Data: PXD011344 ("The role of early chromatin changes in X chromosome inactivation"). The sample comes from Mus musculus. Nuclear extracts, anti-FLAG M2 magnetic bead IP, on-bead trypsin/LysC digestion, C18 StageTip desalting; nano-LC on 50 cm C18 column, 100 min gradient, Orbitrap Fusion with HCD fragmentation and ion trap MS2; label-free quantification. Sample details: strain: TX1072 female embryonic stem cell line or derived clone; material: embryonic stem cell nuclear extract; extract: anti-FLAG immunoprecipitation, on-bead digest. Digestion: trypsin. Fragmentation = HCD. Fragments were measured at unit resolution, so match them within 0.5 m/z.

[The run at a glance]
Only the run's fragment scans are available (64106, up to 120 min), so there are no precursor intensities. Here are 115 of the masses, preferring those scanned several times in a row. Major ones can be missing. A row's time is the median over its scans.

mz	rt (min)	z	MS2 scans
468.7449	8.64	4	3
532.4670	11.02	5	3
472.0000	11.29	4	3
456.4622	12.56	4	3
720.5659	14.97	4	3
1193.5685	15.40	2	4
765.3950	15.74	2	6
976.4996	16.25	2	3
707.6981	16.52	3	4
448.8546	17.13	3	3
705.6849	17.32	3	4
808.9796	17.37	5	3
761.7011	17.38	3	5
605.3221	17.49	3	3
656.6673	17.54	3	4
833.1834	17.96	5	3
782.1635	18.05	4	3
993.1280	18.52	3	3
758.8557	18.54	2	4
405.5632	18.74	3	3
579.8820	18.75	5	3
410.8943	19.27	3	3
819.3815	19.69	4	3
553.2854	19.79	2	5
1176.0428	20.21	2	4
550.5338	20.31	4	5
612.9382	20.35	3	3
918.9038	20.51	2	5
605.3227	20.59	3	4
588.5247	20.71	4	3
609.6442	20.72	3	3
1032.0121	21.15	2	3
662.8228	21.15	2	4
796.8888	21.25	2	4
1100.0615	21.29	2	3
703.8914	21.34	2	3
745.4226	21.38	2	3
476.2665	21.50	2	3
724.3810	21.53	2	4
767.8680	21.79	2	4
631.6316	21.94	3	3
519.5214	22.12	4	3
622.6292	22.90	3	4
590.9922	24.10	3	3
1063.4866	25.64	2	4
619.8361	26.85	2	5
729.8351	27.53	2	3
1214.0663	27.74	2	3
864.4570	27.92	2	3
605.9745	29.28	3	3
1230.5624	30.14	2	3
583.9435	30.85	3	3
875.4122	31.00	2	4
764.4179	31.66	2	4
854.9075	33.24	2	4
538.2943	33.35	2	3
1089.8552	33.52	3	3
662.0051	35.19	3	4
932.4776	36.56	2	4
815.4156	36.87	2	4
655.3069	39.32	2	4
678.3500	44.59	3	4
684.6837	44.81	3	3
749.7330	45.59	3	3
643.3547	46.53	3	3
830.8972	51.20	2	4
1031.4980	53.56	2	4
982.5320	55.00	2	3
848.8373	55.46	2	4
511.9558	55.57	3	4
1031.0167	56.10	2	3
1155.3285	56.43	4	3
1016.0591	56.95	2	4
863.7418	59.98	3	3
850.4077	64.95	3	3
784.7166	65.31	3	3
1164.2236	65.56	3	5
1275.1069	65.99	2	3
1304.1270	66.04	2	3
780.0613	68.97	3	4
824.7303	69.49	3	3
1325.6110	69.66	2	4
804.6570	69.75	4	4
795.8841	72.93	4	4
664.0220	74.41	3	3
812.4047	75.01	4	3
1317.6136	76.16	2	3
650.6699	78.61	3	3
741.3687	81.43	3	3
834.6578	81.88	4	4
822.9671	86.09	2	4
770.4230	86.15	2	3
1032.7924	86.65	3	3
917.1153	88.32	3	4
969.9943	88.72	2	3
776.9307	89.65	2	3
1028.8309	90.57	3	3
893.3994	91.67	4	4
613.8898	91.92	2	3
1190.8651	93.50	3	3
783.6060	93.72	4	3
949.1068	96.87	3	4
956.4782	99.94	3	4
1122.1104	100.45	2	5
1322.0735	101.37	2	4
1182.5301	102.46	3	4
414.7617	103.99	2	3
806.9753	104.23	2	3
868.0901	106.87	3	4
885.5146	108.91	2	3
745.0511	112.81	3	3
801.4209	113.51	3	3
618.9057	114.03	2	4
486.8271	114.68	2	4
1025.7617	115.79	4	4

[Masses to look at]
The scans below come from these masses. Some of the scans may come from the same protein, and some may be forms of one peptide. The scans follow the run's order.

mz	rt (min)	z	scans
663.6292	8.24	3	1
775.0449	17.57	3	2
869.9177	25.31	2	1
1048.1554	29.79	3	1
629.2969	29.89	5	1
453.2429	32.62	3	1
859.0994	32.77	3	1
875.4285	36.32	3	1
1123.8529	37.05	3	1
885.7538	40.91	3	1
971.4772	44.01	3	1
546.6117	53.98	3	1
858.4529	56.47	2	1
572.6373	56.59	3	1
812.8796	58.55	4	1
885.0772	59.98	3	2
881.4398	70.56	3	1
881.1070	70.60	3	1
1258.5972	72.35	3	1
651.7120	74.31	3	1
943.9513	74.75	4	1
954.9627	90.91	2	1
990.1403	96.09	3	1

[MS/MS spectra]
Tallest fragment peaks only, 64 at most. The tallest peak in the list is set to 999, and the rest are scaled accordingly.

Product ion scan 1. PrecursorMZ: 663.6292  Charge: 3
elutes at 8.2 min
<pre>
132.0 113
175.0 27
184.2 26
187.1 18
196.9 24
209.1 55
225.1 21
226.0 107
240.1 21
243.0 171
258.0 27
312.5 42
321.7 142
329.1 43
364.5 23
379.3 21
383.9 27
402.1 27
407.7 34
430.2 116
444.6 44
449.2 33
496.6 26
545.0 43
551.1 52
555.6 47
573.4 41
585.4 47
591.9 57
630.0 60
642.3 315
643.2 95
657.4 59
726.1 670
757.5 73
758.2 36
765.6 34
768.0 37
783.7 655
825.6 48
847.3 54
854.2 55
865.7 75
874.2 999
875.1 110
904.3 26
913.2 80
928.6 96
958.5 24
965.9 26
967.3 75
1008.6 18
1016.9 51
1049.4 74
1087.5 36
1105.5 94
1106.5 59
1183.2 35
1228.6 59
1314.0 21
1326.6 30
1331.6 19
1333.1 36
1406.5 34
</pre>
Top candidate: NQPSRPSSCSTSDPDTPGR
Chance of being right: 99%
Other contenders: none close
Peak annotations: 175.0 [y(1)]; 225.1 [b(2)-18]; 226.0 [b(2)-17]; 243.0 [b(2)]; 321.7 [y(6)^2]; 329.1 [y(3)]; 379.3 [y(7)^2]; 430.2 [y(4)]; 573.4 [b(11)^2]; 642.3 [y(6)]; 643.2 [y(6) M+1]; 854.2 [b(8)]; 874.2 [y(17)^2]; 1406.5 [y(14)]

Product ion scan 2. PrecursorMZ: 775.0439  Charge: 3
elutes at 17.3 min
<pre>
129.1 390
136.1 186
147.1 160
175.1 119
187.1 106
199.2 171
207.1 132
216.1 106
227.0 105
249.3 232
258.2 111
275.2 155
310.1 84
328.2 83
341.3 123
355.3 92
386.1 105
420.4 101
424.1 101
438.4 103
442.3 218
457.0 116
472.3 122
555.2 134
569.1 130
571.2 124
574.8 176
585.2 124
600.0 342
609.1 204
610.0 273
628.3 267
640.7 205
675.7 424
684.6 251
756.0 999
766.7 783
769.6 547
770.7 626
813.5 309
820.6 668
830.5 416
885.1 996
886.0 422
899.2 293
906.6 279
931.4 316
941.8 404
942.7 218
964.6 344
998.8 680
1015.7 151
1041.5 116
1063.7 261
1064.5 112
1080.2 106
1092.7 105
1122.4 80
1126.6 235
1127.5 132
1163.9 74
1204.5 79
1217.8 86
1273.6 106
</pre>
Top candidate: TPENLEEPSATPNPSRTPTER
Chance of being right: 99%
Other contenders: none close
Peak annotations: 175.1 [y(1)]; 199.2 [b(2)]; 310.1 [b(3)-18]; 328.2 [b(3)]; 424.1 [b(4)-18 or y(7)^2]; 442.3 [b(4)]; 472.3 [y(8)^2 or y(13)^3]; 555.2 [b(5)]; 585.2 [b(11)^2 or y(5)-18]; 628.3 [y(11)^2 or y(17)^3]; 756.0 [y(14)^2]; 813.5 [b(7)]; 820.6 [y(15)^2]; 885.1 [y(16)^2]; 941.8 [y(17)^2]; 998.8 [y(18)^2]

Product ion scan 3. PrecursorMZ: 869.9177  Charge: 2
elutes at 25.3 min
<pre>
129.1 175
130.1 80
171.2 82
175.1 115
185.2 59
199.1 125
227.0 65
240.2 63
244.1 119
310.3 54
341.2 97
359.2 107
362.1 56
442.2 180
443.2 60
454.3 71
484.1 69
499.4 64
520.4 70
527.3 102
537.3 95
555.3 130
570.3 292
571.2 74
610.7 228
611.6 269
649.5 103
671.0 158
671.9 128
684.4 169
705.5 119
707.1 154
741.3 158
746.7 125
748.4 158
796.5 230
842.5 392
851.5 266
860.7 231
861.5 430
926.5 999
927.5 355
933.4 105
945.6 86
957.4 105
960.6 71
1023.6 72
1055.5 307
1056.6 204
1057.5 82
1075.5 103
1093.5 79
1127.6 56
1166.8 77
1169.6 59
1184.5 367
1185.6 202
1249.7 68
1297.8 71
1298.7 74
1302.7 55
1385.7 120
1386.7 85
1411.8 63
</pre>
Compared with scan 2, this peptide measures about 584.29 Da lighter. Shared peaks include that scan's b(2), b(4), b(5) and y(1). Shifted by that mass, divided by the ion's charge: that scan's y(17)^2 to 649.5 (y(12)^2 here).
Top candidate: TPENLEEPSATPNPSR
Chance of being right: 99%
Other contenders: none close
Peak annotations: 171.2 [a(2)]; 175.1 [y(1)]; 199.1 [b(2)]; 244.1 [y(2)-18]; 310.3 [b(3)-18]; 341.2 [y(3)-18]; 359.2 [y(3)]; 442.2 [b(4)]; 443.2 [b(4) M+1]; 527.3 [a(5)]; 537.3 [b(5)-18]; 555.3 [b(5)]; 570.3 [y(5)]; 571.2 [y(5) M+1]; 649.5 [y(12)^2]; 684.4 [b(6)]; 796.5 [b(7)-17]; 926.5 [y(9)]; 927.5 [y(9) M+1]; 1055.5 [y(10)]; 1056.6 [y(10) M+1]; 1169.6 [b(11)]; 1184.5 [y(11)]; 1185.6 [y(11) M+1]; 1249.7 [b(12)-17]; 1297.8 [y(12)]; 1411.8 [y(13)]

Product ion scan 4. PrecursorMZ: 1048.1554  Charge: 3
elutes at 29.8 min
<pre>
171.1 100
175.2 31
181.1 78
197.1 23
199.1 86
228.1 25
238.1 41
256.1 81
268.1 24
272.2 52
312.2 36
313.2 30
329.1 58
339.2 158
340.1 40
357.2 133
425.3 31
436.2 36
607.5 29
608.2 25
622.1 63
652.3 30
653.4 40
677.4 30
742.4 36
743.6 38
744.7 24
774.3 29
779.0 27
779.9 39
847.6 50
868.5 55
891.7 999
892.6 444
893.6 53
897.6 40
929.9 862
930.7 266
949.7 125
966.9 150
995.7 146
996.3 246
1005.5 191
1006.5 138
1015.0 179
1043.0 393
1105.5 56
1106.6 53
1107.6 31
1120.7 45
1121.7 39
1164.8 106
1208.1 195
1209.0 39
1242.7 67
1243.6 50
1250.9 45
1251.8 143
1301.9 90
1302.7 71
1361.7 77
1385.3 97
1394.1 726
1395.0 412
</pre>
Top candidate: TGPTPSTSSSDLDDPKAGSVHFSESTEHLR
Chance of being right: 98%
Other contenders: none close
Peak annotations: 175.2 [y(1)]; 228.1 [a(3)]; 238.1 [b(3)-18]; 256.1 [b(3)]; 329.1 [a(4)]; 339.2 [b(4)-18]; 357.2 [b(4)]; 425.3 [y(3)]; 742.4 [y(6)]; 779.0 [y(14)^2]; 891.7 [y(16)^2]; 929.9 [y(26)^3]; 995.7 [y(28)^3]; 1105.5 [y(9)]; 1120.7 [y(20)^2]; 1301.9 [y(24)^2]; 1361.7 [b(14)]; 1394.1 [y(26)^2]

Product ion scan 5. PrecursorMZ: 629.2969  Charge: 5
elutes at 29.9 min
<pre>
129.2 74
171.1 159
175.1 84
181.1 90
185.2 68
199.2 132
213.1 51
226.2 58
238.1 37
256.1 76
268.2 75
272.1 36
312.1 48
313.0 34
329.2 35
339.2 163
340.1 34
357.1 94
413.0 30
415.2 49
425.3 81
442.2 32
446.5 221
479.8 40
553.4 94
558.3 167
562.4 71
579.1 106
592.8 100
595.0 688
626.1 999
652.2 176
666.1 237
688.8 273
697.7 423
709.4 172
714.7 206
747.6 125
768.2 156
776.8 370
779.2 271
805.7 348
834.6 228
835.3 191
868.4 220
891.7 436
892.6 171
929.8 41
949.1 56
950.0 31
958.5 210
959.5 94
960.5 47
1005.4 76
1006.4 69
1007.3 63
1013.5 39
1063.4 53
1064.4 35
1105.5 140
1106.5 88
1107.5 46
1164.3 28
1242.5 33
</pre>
The same neutral mass as scan 4, at another charge and at about the same time. Shared peaks include that scan's b(3), b(4), y(1), y(3), y(9), y(14)^2 and y(16)^2.
Top candidate: TGPTPSTSSSDLDDPKAGSVHFSESTEHLR
Chance of being right: 98%
Other contenders: none close
Peak annotations: 175.1 [y(1)]; 213.1 [y(3)^2]; 238.1 [b(3)-18]; 256.1 [b(3)]; 329.2 [a(4)]; 339.2 [b(4)-18]; 357.1 [b(4)]; 425.3 [y(3)]; 479.8 [y(8)^2]; 553.4 [y(9)^2]; 562.4 [y(15)^3]; 595.0 [y(16)^3]; 626.1 [precursor-18^5]; 709.4 [y(19)^3]; 747.6 [y(20)^3]; 776.8 [y(21)^3]; 779.2 [y(14)^2]; 805.7 [y(22)^3]; 834.6 [y(23)^3 or y(15)-17^2]; 868.4 [y(24)^3]; 891.7 [y(16)^2]; 949.1 [y(17)^2]; 958.5 [y(8)]; 959.5 [y(8) M+1]; 1105.5 [y(9)]; 1106.5 [y(9) M+1]; 1164.3 [y(21)^2]; 1242.5 [y(10)]

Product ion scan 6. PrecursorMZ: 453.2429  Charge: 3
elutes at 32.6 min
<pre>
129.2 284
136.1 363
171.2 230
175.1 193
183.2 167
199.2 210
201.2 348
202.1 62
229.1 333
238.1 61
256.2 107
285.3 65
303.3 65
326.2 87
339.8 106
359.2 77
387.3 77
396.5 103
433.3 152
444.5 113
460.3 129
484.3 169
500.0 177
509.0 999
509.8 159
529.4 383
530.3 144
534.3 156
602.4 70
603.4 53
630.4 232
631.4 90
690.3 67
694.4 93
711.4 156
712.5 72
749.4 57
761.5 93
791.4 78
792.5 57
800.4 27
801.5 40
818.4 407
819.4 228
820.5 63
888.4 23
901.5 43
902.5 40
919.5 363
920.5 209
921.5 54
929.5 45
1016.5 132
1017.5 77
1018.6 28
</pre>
Top candidate: LDIPTGMTPERK
Chance of being right: 99%
Other contenders: none close
Peak annotations: 129.2 [y(1)-18]; 201.2 [a(2)]; 229.1 [b(2)]; 303.3 [y(2)]; 339.8 [y(9)^3]; 460.3 [y(8)^2]; 500.0 [y(9)-18^2]; 509.0 [y(9)^2]; 529.4 [y(4)]; 530.3 [y(4) M+1]; 630.4 [y(5)]; 631.4 [y(5) M+1]; 761.5 [y(6)]; 800.4 [y(7)-18]; 818.4 [y(7)]; 819.4 [y(7) M+1]; 901.5 [y(8)-18]; 919.5 [y(8)]; 920.5 [y(8) M+1]; 1016.5 [y(9)]; 1017.5 [y(9) M+1]

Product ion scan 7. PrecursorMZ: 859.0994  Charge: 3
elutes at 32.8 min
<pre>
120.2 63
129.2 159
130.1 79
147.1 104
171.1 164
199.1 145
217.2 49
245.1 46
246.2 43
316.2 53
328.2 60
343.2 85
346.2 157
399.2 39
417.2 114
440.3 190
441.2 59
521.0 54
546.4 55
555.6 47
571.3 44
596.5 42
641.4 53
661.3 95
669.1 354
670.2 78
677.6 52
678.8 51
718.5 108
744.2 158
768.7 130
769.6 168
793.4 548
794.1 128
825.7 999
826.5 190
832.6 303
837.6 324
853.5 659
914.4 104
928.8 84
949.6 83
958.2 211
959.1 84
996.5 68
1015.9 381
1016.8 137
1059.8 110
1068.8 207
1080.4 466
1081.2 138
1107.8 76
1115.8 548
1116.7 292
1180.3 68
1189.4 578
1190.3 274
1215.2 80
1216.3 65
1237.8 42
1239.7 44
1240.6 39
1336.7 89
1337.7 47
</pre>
Top candidate: TPFAEDQLHTVPERSPENSPPVK
Chance of being right: 99%
Other contenders: none close
Peak annotations: 120.2 [imm(F)]; 129.2 [y(1)-18]; 147.1 [y(1)]; 171.1 [a(2)]; 199.1 [b(2)]; 328.2 [b(3)-18]; 343.2 [y(3)]; 346.2 [b(3)]; 399.2 [b(4)-18]; 417.2 [b(4)]; 440.3 [y(4)]; 441.2 [y(4) M+1]; 546.4 [b(5)]; 596.5 [y(16)^3]; 641.4 [y(6)]; 661.3 [b(6)]; 669.1 [y(12)^2 or b(12)^2]; 718.5 [y(13)^2]; 744.2 [y(20)^3]; 768.7 [y(14)^2]; 793.4 [y(21)^3]; 825.7 [y(22)^3]; 837.6 [y(15)^2]; 853.5 [precursor-18^3]; 958.2 [y(17)^2]; 1015.9 [y(18)^2]; 1059.8 [b(19)-18^2]; 1068.8 [b(19)^2]; 1080.4 [y(19)^2]; 1115.8 [y(20)^2]; 1189.4 [y(21)^2]; 1215.2 [b(22)^2]; 1237.8 [y(22)^2]; 1336.7 [y(12) or b(12)]

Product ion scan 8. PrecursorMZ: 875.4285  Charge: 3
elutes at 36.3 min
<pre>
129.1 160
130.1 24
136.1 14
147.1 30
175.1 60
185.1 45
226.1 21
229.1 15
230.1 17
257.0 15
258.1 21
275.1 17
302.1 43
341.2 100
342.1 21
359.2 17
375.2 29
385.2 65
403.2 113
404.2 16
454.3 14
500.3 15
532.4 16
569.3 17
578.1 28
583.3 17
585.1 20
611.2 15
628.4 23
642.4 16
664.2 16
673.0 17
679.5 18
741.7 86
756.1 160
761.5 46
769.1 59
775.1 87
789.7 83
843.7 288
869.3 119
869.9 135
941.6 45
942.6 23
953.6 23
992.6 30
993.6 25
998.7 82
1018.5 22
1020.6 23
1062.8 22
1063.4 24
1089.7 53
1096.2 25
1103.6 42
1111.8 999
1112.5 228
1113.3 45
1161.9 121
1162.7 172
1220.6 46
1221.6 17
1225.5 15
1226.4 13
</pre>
Relative to scan 2, this peptide measures about 301.15 Da heavier. Recurring here: scan 2's y(1), y(14)^2, y(17)^2 and y(18)^2.
Top candidate: [Acetyl]-MKTPENLEEPSATPNPSRTPTER
Chance of being right: 98%
Other contenders: none close
Peak annotations: 175.1 [y(1)]; 302.1 [b(2)]; 375.2 [a(3)]; 385.2 [b(3)-18]; 403.2 [b(3)]; 404.2 [b(3) M+1]; 578.1 [y(10)^2]; 628.4 [y(11)^2]; 741.7 [y(20)^3]; 756.1 [y(14)^2]; 941.6 [y(17)^2]; 998.7 [y(18)^2]; 1111.8 [y(20)^2]; 1161.9 [y(21)^2]

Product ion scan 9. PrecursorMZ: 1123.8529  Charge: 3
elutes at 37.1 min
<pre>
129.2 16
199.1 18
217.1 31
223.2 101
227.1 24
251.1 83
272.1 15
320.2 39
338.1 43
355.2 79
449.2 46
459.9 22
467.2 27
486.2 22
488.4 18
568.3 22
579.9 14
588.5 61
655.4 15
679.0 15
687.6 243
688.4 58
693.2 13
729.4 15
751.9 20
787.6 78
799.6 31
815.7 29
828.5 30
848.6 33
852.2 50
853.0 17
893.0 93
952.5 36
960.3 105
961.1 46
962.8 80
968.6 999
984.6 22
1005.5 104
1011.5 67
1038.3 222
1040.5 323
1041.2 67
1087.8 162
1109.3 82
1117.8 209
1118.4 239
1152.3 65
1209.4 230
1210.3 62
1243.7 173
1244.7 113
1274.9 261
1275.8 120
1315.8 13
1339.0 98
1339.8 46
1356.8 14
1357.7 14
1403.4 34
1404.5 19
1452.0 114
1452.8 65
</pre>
Top candidate: SYSEPEKMN[Deamidated]EVGVSEEAEPTPCGPPRPAQPR
Chance of being right: 45%
Other contenders: SYSEPEKMNEVGVSEEAEPTPCGPPRPAQPR picked at isotope +1 [5%]
Peak annotations for the first candidate: 223.2 [a(2)]; 251.1 [b(2)]; 272.1 [y(2)]; 320.2 [b(3)-18]; 338.1 [b(3)]; 449.2 [b(4)-18]; 459.9 [y(8)^2]; 467.2 [b(4)]; 568.3 [y(5)]; 588.5 [y(11)^2]; 687.6 [y(13)^2]; 751.9 [y(14)^2]; 787.6 [y(15)^2]; 852.2 [y(16)^2]; 952.5 [b(8)]; 960.3 [y(18)^2]; 968.6 [y(27)^3]; 1038.3 [y(20)^2 or b(19)-18^2]; 1040.5 [y(29)^3]; 1087.8 [y(21)^2]; 1117.8 [precursor-18^3]; 1152.3 [y(22)^2]; 1209.4 [y(23)^2]; 1274.9 [b(24)^2 or y(24)^2]; 1339.0 [y(25)^2]; 1452.0 [y(27)^2]

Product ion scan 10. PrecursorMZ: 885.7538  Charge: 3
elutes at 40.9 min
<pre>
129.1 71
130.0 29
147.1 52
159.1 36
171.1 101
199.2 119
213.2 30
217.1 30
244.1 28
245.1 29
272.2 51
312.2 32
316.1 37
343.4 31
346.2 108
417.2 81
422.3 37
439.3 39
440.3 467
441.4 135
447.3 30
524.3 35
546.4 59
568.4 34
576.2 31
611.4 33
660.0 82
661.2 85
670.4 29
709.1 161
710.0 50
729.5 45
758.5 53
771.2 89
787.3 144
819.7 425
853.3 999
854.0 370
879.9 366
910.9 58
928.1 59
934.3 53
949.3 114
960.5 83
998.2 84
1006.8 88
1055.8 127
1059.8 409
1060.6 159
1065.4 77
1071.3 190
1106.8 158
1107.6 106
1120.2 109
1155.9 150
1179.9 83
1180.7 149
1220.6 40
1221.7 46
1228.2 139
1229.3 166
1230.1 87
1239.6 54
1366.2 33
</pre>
Compared with scan 7, the neutral mass is about 79.96 Da heavier. Recurring here: scan 7's b(2), b(3), b(4), b(5), b(6), y(1), y(3) and y(4). Shifted by that mass, divided by the ion's charge: scan 7's y(13)^2 to 758.5, y(17)^2 to 998.2, y(18)^2 to 1055.8, y(19)^2 to 1120.2, y(20)^2 to 1155.9.
Top candidate: TPFAEDQLHTVPERSPENS[Phospho]PPVK
Chance of being right: 90%
Other contenders: TPFAEDQLHTVPERS[Phospho]PENSPPVK [10%]
Peak annotations for the first candidate: 129.1 [y(1)-18]; 147.1 [y(1)]; 171.1 [a(2)]; 199.2 [b(2)]; 312.2 [y(6)-98^2]; 343.4 [y(3)]; 346.2 [b(3)]; 417.2 [b(4)]; 422.3 [y(4)-18]; 440.3 [y(4)]; 441.4 [y(4) M+1]; 546.4 [b(5)]; 661.2 [b(6)]; 709.1 [y(12)^2]; 758.5 [y(13)^2]; 819.7 [y(21)^3 or y(22)-98^3]; 853.3 [precursor-98^3]; 879.9 [precursor-18^3]; 934.3 [y(16)^2]; 949.3 [y(17)-98^2]; 998.2 [y(17)^2]; 1006.8 [y(18)-98^2]; 1055.8 [y(18)^2]; 1059.8 [b(19)-98^2]; 1071.3 [y(19)-98^2]; 1106.8 [y(20)-98^2]; 1120.2 [y(19)^2]; 1155.9 [y(20)^2]; 1229.3 [y(21)^2]; 1239.6 [b(11)]

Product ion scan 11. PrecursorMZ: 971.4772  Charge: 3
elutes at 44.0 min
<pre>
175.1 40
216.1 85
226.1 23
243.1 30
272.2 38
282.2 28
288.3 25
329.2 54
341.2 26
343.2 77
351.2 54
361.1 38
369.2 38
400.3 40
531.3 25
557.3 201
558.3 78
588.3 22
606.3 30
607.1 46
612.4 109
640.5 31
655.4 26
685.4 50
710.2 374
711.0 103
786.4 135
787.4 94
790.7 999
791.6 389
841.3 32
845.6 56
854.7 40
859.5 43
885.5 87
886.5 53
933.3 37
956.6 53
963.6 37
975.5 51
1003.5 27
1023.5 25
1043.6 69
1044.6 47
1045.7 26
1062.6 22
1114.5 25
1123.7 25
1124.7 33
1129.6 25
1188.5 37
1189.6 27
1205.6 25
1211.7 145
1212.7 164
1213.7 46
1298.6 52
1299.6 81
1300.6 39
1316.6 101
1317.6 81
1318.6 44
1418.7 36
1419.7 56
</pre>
Top candidate: SQLAM[Oxidation]DQ[Deamidated]QTGQQPPSSPASAVTQPTSPR
Chance of being right: 85%
Other contenders: none close
Peak annotations: 175.1 [y(1)]; 216.1 [b(2)]; 272.2 [y(2)]; 329.2 [b(3)]; 341.2 [y(3)-18]; 343.2 [y(6)^2]; 400.3 [b(4)]; 557.3 [y(5)]; 558.3 [y(5) M+1]; 606.3 [y(12)^2]; 685.4 [y(6)]; 786.4 [y(7)]; 790.7 [y(16)^2]; 854.7 [y(17)^2]; 885.5 [y(8)]; 886.5 [y(8) M+1]; 956.6 [y(9)]; 1043.6 [y(10)]; 1044.6 [y(10) M+1]; 1188.5 [b(11)-17]; 1189.6 [b(11)-17 M+1]; 1205.6 [b(11)]; 1211.7 [y(12)]; 1298.6 [y(13)]; 1316.6 [b(12)-17]; 1317.6 [b(12)-17 M+1]

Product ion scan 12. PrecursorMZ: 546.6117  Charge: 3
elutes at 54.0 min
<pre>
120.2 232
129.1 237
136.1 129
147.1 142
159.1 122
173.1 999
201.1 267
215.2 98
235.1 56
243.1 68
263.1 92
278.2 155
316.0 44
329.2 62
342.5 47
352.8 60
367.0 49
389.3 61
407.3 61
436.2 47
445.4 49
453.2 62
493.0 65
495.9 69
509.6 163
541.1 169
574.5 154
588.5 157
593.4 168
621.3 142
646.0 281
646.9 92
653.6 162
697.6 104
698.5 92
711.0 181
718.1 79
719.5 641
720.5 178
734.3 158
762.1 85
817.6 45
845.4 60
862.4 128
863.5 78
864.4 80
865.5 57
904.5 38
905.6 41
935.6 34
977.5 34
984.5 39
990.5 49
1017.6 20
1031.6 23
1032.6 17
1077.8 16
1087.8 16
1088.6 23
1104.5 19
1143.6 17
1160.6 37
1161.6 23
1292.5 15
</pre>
Top candidate: SLFDANKQLVDEMK
Chance of being right: 99%
Other contenders: none close
Peak annotations: 120.2 [imm(F)]; 129.1 [y(1)-18]; 147.1 [y(1)]; 173.1 [a(2)]; 201.1 [b(2)]; 278.2 [y(2)]; 407.3 [y(3)]; 495.9 [y(8)^2]; 509.6 [b(9)^2]; 588.5 [y(10)^2]; 621.3 [y(5)]; 646.0 [y(11)^2]; 719.5 [y(12)^2]; 734.3 [y(6)]; 845.4 [y(7)-17]; 862.4 [y(7)]; 863.5 [y(7) M+1]; 904.5 [b(8)]; 990.5 [y(8)]; 1017.6 [b(9)]; 1104.5 [y(9)]

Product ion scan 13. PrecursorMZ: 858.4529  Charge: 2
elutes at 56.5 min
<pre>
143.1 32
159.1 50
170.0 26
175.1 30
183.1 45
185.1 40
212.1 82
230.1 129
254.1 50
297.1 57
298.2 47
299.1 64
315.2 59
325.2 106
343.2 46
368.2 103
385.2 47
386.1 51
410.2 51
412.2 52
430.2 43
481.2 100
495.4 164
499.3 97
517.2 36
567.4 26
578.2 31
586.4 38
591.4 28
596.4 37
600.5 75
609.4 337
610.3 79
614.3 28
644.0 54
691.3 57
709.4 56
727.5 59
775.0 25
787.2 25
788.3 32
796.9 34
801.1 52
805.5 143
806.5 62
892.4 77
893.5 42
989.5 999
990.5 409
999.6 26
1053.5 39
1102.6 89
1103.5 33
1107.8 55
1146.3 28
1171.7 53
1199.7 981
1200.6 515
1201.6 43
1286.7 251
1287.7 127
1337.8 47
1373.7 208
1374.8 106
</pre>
Top candidate: AASLSSPLPSPVPSSYR
Chance of being right: 99%
Other contenders: none close
Peak annotations: 143.1 [b(2)]; 175.1 [y(1)]; 212.1 [b(3)-18]; 230.1 [b(3)]; 315.2 [a(4)]; 325.2 [b(4)-18]; 343.2 [b(4)]; 412.2 [b(5)-18]; 430.2 [b(5)]; 495.4 [y(9)^2]; 499.3 [b(6)-18]; 517.2 [b(6)]; 586.4 [a(7)]; 596.4 [b(7)-18]; 600.5 [y(11)^2]; 609.4 [y(5)]; 610.3 [y(5) M+1]; 614.3 [b(7)]; 644.0 [y(12)^2]; 691.3 [y(6)-17]; 709.4 [b(8)-18]; 727.5 [b(8)]; 805.5 [y(7)]; 892.4 [y(8)]; 989.5 [y(9)]; 990.5 [y(9) M+1]; 1102.6 [y(10)]; 1103.5 [y(10) M+1]; 1199.7 [y(11)]; 1200.6 [y(11) M+1]; 1286.7 [y(12)]; 1287.7 [y(12) M+1]; 1373.7 [y(13)]; 1374.8 [y(13) M+1]

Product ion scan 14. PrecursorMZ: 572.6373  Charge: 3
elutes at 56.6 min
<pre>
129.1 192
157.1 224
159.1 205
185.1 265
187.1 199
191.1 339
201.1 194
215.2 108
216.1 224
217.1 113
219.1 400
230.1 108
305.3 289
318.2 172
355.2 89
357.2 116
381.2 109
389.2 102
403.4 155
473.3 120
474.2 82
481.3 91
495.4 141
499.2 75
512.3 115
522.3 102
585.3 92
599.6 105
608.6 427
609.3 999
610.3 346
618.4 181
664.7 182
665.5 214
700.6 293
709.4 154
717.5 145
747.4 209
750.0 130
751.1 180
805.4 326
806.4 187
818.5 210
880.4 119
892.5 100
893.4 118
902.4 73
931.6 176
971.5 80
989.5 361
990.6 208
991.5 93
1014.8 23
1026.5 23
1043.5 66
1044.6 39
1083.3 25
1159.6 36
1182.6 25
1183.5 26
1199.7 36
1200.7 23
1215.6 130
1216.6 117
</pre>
The same neutral mass as scan 13, in a different charge state and at about the same time. The peaks in common include scan 13's b(3), y(5), y(7), y(8), y(9), y(9)^2 and y(11).
Top candidate: AASLSSPLPSPVPSSYR
Chance of being right: 90%
Other contenders: none close
Peak annotations: 157.1 [y(1)-18]; 230.1 [b(3)]; 305.3 [y(5)^2]; 403.4 [y(7)^2]; 495.4 [y(9)^2]; 499.2 [b(6)-18]; 512.3 [y(4)]; 609.3 [y(5)]; 610.3 [y(5) M+1]; 709.4 [b(8)-18]; 805.4 [y(7)]; 806.4 [y(7) M+1]; 892.5 [y(8)]; 893.4 [b(10)-18]; 989.5 [y(9)]; 990.6 [y(9) M+1]; 1182.6 [y(11)-17]; 1199.7 [y(11)]; 1200.7 [y(11) M+1]

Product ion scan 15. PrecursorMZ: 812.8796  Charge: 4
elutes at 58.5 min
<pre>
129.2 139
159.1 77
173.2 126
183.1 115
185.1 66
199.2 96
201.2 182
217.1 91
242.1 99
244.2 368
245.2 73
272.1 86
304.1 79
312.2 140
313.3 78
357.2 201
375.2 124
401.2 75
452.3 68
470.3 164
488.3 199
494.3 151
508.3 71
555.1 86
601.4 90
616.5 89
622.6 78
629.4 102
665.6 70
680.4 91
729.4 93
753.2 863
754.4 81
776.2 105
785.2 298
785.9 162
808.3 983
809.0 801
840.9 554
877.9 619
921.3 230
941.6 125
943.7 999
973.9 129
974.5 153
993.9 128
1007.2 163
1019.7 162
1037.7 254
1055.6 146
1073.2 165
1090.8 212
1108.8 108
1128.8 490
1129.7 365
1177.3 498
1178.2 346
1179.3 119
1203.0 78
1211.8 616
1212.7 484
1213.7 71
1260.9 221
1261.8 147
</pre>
Top candidate: ISESALQPS[Phospho]PPPRGDYDDEVFMKDLHPK
Chance of being right: 50%
Other contenders: ISESALQPSPPPRGDY[Phospho]DDEVFMKDLHPK [30%]
Peak annotations for the first candidate: 129.2 [y(1)-18]; 173.2 [a(2)]; 183.1 [b(2)-18]; 201.2 [b(2)]; 244.2 [y(2)]; 312.2 [b(3)-18]; 470.3 [b(5)-18]; 488.3 [b(5)]; 494.3 [y(4)]; 508.3 [y(8)^2]; 601.4 [b(6)]; 622.6 [y(10)^2]; 729.4 [b(7)]; 840.9 [y(21)^3]; 921.3 [y(23)^3]; 973.9 [y(25)^3 or y(16)-18^2]; 1108.8 [b(20)-18^2]; 1128.8 [y(19)^2]; 1203.0 [y(20)-18^2]; 1211.8 [y(21)-98^2 or y(20)^2]; 1260.9 [y(21)^2]

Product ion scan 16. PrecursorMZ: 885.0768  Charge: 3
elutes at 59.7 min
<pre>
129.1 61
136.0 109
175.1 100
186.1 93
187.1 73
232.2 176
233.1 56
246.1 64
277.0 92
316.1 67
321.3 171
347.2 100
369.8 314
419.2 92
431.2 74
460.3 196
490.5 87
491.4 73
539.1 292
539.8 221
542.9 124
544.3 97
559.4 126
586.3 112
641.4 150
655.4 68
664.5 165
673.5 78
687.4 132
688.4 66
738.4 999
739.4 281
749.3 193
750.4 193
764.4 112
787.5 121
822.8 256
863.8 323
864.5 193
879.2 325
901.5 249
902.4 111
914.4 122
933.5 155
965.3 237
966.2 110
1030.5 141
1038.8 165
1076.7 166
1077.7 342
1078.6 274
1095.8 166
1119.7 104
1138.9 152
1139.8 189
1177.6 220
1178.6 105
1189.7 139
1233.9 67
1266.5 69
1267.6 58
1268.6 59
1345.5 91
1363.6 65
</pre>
Top candidate: RDSAYSSFSTSSSIFEYPPPGGSAR
Chance of being right: 90%
Other contenders: none close
Peak annotations: 129.1 [a(1)]; 136.0 [imm(Y)]; 175.1 [y(1)]; 246.1 [y(2)]; 316.1 [y(3)-17]; 321.3 [y(7)^2]; 369.8 [y(8)^2]; 544.3 [y(6)]; 641.4 [y(7)]; 673.5 [b(13)-18^2]; 738.4 [y(8)]; 739.4 [y(8) M+1]; 749.3 [b(7)-18]; 879.2 [precursor-18^3]; 901.5 [y(9)]; 902.4 [y(9) M+1]; 914.4 [b(8)]; 1030.5 [y(10)]; 1177.6 [y(11)]; 1178.6 [y(11) M+1]; 1189.7 [b(11)]; 1345.5 [b(13)-18]; 1363.6 [b(13)]

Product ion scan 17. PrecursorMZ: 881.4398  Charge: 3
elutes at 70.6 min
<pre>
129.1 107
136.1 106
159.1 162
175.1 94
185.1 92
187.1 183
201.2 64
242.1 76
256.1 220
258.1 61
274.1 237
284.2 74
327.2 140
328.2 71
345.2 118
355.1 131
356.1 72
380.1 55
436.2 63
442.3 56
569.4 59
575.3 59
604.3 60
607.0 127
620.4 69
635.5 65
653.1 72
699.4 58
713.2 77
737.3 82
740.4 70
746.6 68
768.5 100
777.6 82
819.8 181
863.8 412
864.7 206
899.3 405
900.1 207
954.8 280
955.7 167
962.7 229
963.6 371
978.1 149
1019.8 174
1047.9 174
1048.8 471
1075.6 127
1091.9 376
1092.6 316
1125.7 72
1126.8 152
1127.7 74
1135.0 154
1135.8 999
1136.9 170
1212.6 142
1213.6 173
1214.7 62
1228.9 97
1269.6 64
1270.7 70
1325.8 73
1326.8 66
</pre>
Top candidate: ADSVSSGLQAGDEVIHINEVALSSSR picked at isotope +1
Chance of being right: 35%
Other contenders: ADSVSSGLQ[Deamidated]AGDEVIHINEVALSSSR [30%]
Peak annotations for the first candidate: 159.1 [a(2)]; 175.1 [y(1)]; 187.1 [b(2)]; 256.1 [b(3)-18]; 274.1 [b(3)]; 345.2 [a(4)]; 355.1 [b(4)-18]; 436.2 [y(4)]; 442.3 [b(5)-18]; 604.3 [b(7)]; 607.0 [y(11)^2]; 620.4 [y(6)]; 713.2 [y(13)^2]; 768.5 [y(14)-18^2]; 777.6 [y(14)^2]; 863.8 [y(16)^2]; 899.3 [y(17)^2]; 1019.8 [y(19)^2]; 1047.9 [y(20)^2]; 1075.6 [y(10)]; 1091.9 [y(21)^2]; 1135.0 [y(22)^2]; 1212.6 [y(11)]; 1325.8 [y(12)]; 1326.8 [y(12) M+1]

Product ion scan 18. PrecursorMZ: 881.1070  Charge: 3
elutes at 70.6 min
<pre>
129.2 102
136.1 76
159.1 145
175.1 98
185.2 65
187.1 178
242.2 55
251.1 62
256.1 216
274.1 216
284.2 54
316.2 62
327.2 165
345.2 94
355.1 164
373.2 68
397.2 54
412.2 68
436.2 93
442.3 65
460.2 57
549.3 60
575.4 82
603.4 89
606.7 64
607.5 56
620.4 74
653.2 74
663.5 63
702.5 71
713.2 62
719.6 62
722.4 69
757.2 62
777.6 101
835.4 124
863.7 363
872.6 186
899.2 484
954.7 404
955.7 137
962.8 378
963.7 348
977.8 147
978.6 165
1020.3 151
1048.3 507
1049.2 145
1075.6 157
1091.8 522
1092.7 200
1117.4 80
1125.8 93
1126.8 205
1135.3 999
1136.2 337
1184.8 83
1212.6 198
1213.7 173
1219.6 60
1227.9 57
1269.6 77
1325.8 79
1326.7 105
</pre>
Top candidate: ADSVSSGLQAGDEVIHINEVALSSSR
Chance of being right: 99%
Other contenders: none close
Peak annotations: 159.1 [a(2)]; 175.1 [y(1)]; 187.1 [b(2)]; 256.1 [b(3)-18]; 274.1 [b(3)]; 345.2 [a(4)]; 355.1 [b(4)-18]; 373.2 [b(4)]; 436.2 [y(4)]; 442.3 [b(5)-18]; 460.2 [b(5)]; 549.3 [y(5)]; 603.4 [y(6)-17]; 620.4 [y(6)]; 663.5 [y(12)^2]; 702.5 [y(7)-17]; 713.2 [y(13)^2]; 719.6 [y(7)]; 757.2 [y(22)^3]; 777.6 [y(14)^2]; 835.4 [y(15)^2]; 863.7 [y(16)^2]; 899.2 [y(17)^2]; 962.8 [y(18)^2]; 1048.3 [y(20)^2]; 1075.6 [y(10)]; 1091.8 [y(21)^2]; 1135.3 [y(22)^2]; 1184.8 [y(23)^2]; 1212.6 [y(11)]; 1213.7 [y(11) M+1]; 1325.8 [y(12)]

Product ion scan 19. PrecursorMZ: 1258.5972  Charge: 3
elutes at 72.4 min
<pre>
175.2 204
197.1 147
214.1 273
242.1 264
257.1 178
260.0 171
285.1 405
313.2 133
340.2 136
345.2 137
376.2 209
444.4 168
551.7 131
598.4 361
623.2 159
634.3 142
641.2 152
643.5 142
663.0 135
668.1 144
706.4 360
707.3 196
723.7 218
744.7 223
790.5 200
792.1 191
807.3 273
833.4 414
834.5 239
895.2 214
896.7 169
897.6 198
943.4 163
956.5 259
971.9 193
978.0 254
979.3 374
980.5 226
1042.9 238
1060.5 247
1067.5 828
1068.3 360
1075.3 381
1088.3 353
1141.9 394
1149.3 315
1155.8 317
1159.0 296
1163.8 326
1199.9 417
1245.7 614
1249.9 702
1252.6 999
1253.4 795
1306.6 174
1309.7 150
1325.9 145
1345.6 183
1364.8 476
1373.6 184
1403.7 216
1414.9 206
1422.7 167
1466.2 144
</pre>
Top candidate: HFN[Deamidated]QEGTQLVEESVGHCSSLNSNLETVSQEITQK
Chance of being right: 30%
Other contenders: HFNQ[Deamidated]EGTQLVEESVGHCSSLNSNLETVSQEITQK [20%]; HFNQEGTQ[Deamidated]LVEESVGHCSSLNSNLETVSQEITQK [20%]
Peak annotations for the first candidate: 257.1 [a(2) or y(2)-18]; 285.1 [b(2)]; 376.2 [y(3)]; 833.4 [y(7)]; 834.5 [y(7) M+1]; 897.6 [b(16)^2]; 943.4 [b(8)]; 1088.3 [y(20)^2]; 1149.3 [b(21)^2]; 1155.8 [b(10)]; 1245.7 [y(23)^2]; 1249.9 [b(23)^2]; 1252.6 [precursor-18^3]; 1306.6 [b(24)^2]

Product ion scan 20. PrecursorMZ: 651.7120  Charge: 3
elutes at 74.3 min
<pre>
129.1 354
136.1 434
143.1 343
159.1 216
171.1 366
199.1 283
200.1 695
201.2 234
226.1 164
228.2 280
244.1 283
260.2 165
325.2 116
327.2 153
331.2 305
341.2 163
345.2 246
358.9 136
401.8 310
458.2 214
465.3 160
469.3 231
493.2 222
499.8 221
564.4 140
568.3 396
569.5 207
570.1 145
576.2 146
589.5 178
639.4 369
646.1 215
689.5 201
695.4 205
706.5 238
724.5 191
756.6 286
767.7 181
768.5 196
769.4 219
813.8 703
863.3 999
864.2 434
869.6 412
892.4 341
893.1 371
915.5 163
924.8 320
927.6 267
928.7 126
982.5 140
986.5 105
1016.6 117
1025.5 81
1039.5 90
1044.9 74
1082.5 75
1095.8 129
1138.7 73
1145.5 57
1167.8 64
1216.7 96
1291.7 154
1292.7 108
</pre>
Top candidate: no peptide assigned

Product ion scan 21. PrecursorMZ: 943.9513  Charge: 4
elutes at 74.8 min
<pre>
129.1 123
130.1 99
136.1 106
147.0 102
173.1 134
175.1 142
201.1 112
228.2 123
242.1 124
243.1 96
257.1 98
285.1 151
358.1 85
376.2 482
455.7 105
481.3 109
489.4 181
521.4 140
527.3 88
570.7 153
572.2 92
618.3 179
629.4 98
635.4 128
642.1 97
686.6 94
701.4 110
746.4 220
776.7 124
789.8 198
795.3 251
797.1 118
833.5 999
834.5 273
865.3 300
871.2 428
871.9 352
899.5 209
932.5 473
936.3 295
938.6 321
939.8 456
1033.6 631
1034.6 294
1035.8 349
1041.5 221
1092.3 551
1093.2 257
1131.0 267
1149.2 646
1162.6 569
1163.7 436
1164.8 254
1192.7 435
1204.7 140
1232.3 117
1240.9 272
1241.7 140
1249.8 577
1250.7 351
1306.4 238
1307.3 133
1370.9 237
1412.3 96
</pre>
Top candidate: HFNQEGTQLVEESVGHCSSLNSNLETVSQEITQK
Chance of being right: 98%
Other contenders: none close
Peak annotations: 129.1 [y(1)-18]; 147.0 [y(1)]; 257.1 [a(2)]; 285.1 [b(2)]; 358.1 [y(3)-18]; 376.2 [y(3)]; 489.4 [y(4)]; 527.3 [b(4)]; 618.3 [y(5)]; 746.4 [y(6)]; 833.5 [y(7)]; 834.5 [y(7) M+1]; 871.2 [b(24)^3]; 932.5 [y(8)]; 1033.6 [y(9)]; 1034.6 [y(9) M+1]; 1035.8 [b(19)^2]; 1092.3 [b(20)^2]; 1149.2 [b(21)^2]; 1162.6 [y(10)]; 1163.7 [y(10) M+1]; 1192.7 [b(22)^2]; 1249.8 [b(23)^2]; 1306.4 [b(24)^2]; 1370.9 [b(25)^2]; 1412.3 [b(26)-18^2]

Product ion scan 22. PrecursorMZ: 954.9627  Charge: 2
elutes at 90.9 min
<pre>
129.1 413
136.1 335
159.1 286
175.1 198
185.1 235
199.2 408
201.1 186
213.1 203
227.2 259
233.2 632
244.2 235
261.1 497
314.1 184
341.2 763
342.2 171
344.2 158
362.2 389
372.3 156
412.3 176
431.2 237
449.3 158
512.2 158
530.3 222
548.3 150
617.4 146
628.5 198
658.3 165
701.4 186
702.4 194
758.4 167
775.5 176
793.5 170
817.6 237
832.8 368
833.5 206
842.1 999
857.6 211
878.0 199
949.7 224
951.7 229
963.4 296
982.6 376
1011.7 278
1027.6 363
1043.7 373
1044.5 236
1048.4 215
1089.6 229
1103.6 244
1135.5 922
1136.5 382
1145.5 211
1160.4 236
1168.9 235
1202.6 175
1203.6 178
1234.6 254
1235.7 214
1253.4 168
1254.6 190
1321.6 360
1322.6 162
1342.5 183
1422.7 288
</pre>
Top candidate: LIPYTSVGDFDWCAPPK
Chance of being right: 99%
Other contenders: none close
Peak annotations: 129.1 [y(1)-18]; 136.1 [imm(Y)]; 159.1 [imm(W)]; 199.2 [a(2)]; 227.2 [b(2)]; 244.2 [y(2)]; 341.2 [y(3)]; 412.3 [y(4)]; 701.4 [y(6)]; 793.5 [y(14)^2]; 842.1 [y(15)^2]; 963.4 [y(8)]; 1135.5 [y(10)]; 1136.5 [y(10) M+1]; 1234.6 [y(11)]; 1235.7 [y(11) M+1]; 1321.6 [y(12)]; 1322.6 [y(12) M+1]; 1422.7 [y(13)]

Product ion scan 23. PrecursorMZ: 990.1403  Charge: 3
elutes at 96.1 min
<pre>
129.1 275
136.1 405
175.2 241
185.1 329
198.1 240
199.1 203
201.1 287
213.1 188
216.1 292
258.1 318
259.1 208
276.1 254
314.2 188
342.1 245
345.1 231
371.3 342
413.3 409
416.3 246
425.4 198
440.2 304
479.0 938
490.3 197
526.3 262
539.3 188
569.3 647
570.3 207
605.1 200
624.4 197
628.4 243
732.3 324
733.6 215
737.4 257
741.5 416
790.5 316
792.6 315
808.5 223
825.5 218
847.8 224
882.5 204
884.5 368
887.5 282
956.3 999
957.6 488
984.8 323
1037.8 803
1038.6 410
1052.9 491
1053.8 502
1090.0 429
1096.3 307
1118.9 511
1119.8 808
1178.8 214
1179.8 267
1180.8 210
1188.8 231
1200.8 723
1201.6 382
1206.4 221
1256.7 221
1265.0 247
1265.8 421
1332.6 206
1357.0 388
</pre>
Top candidate: [Gln->pyro-Glu]-QLSQEYYYAQQHNSFVDFLQAHLR
Chance of being right: 99%
Other contenders: none close
Peak annotations: 136.1 [imm(Y)]; 175.2 [y(1)]; 213.1 [y(3)^2]; 425.4 [y(3)]; 440.2 [b(4)]; 569.3 [b(5)]; 570.3 [b(5) M+1]; 624.4 [y(5)]; 732.3 [b(6)]; 737.4 [y(6)]; 792.6 [y(13)^2]; 884.5 [y(7)]; 956.3 [y(16)^2]; 1037.8 [y(17)^2]; 1118.9 [y(18)^2]; 1200.8 [y(19)^2]; 1265.0 [y(20)^2]; 1332.6 [y(11)]

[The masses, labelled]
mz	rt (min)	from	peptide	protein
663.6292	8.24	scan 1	NQPSRPSSCSTSDPDTPGR	Shroom3
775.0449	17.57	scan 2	TPENLEEPSATPNPSRTPTER	Shroom3
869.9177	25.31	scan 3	TPENLEEPSATPNPSR	Shroom3
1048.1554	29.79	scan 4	TGPTPSTSSSDLDDPKAGSVHFSESTEHLR	Shroom3
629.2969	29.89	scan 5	TGPTPSTSSSDLDDPKAGSVHFSESTEHLR	Shroom3
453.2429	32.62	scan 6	LDIPTGMTPERK	Kif11
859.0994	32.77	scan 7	TPFAEDQLHTVPERSPENSPPVK	Shroom3
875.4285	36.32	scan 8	[Acetyl]-MKTPENLEEPSATPNPSRTPTER	Shroom3
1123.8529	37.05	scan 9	SYSEPEKMN[Deamidated]EVGVSEEAEPTPCGPPRPAQPR (only a guess)	Shroom3, if the peptide is right
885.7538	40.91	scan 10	TPFAEDQLHTVPERSPENS[Phospho]PPVK (site uncertain)	Shroom3
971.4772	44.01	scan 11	SQLAM[Oxidation]DQ[Deamidated]QTGQQPPSSPASAVTQPTSPR	Shroom3
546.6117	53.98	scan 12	SLFDANKQLVDEMK	Smchd1
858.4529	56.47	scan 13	AASLSSPLPSPVPSSYR	a variant or close relative of Shroom3
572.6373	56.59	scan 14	AASLSSPLPSPVPSSYR	a variant or close relative of Shroom3
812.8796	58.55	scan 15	ISESALQPS[Phospho]PPPRGDYDDEVFMKDLHPK (only a guess)	Shroom3, if the peptide is right
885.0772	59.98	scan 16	RDSAYSSFSTSSSIFEYPPPGGSAR	Shroom3
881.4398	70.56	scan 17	ADSVSSGLQAGDEVIHINEVALSSSR picked at isotope +1 (only a guess)	a variant or close relative of Shroom3, if the peptide is right
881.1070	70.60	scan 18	ADSVSSGLQAGDEVIHINEVALSSSR	a variant or close relative of Shroom3
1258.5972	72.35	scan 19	HFN[Deamidated]QEGTQLVEESVGHCSSLNSNLETVSQEITQK (only a guess)	Kif11, if the peptide is right
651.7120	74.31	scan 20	not assigned	-
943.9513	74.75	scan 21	HFNQEGTQLVEESVGHCSSLNSNLETVSQEITQK	Kif11
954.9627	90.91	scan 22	LIPYTSVGDFDWCAPPK	Smchd1
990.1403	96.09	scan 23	[Gln->pyro-Glu]-QLSQEYYYAQQHNSFVDFLQAHLR	Rnf213

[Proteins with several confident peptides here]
- Scans 1, 2, 3, 4, 5, 7, 8, 10, 11, 13, 14, 16 and 18: 10 peptides of Protein Shroom3 (Shroom3, Q9QXN0) or of its close relatives. Scans 9, 15 and 17 may belong here too.
- Scans 6 and 21: 2 peptides of Kinesin-like protein KIF11 (Kif11, Q6P9P6). These scans cover residues 784-817 and 918-929 of its 1052 residues. Scan 19 may belong here too.
- Scans 12 and 22: 2 peptides of Structural maintenance of chromosomes flexible hinge domain-containing protein 1 (Smchd1, Q6P5D8). These scans cover residues 480-496 and 1643-1656 of its 2007 residues.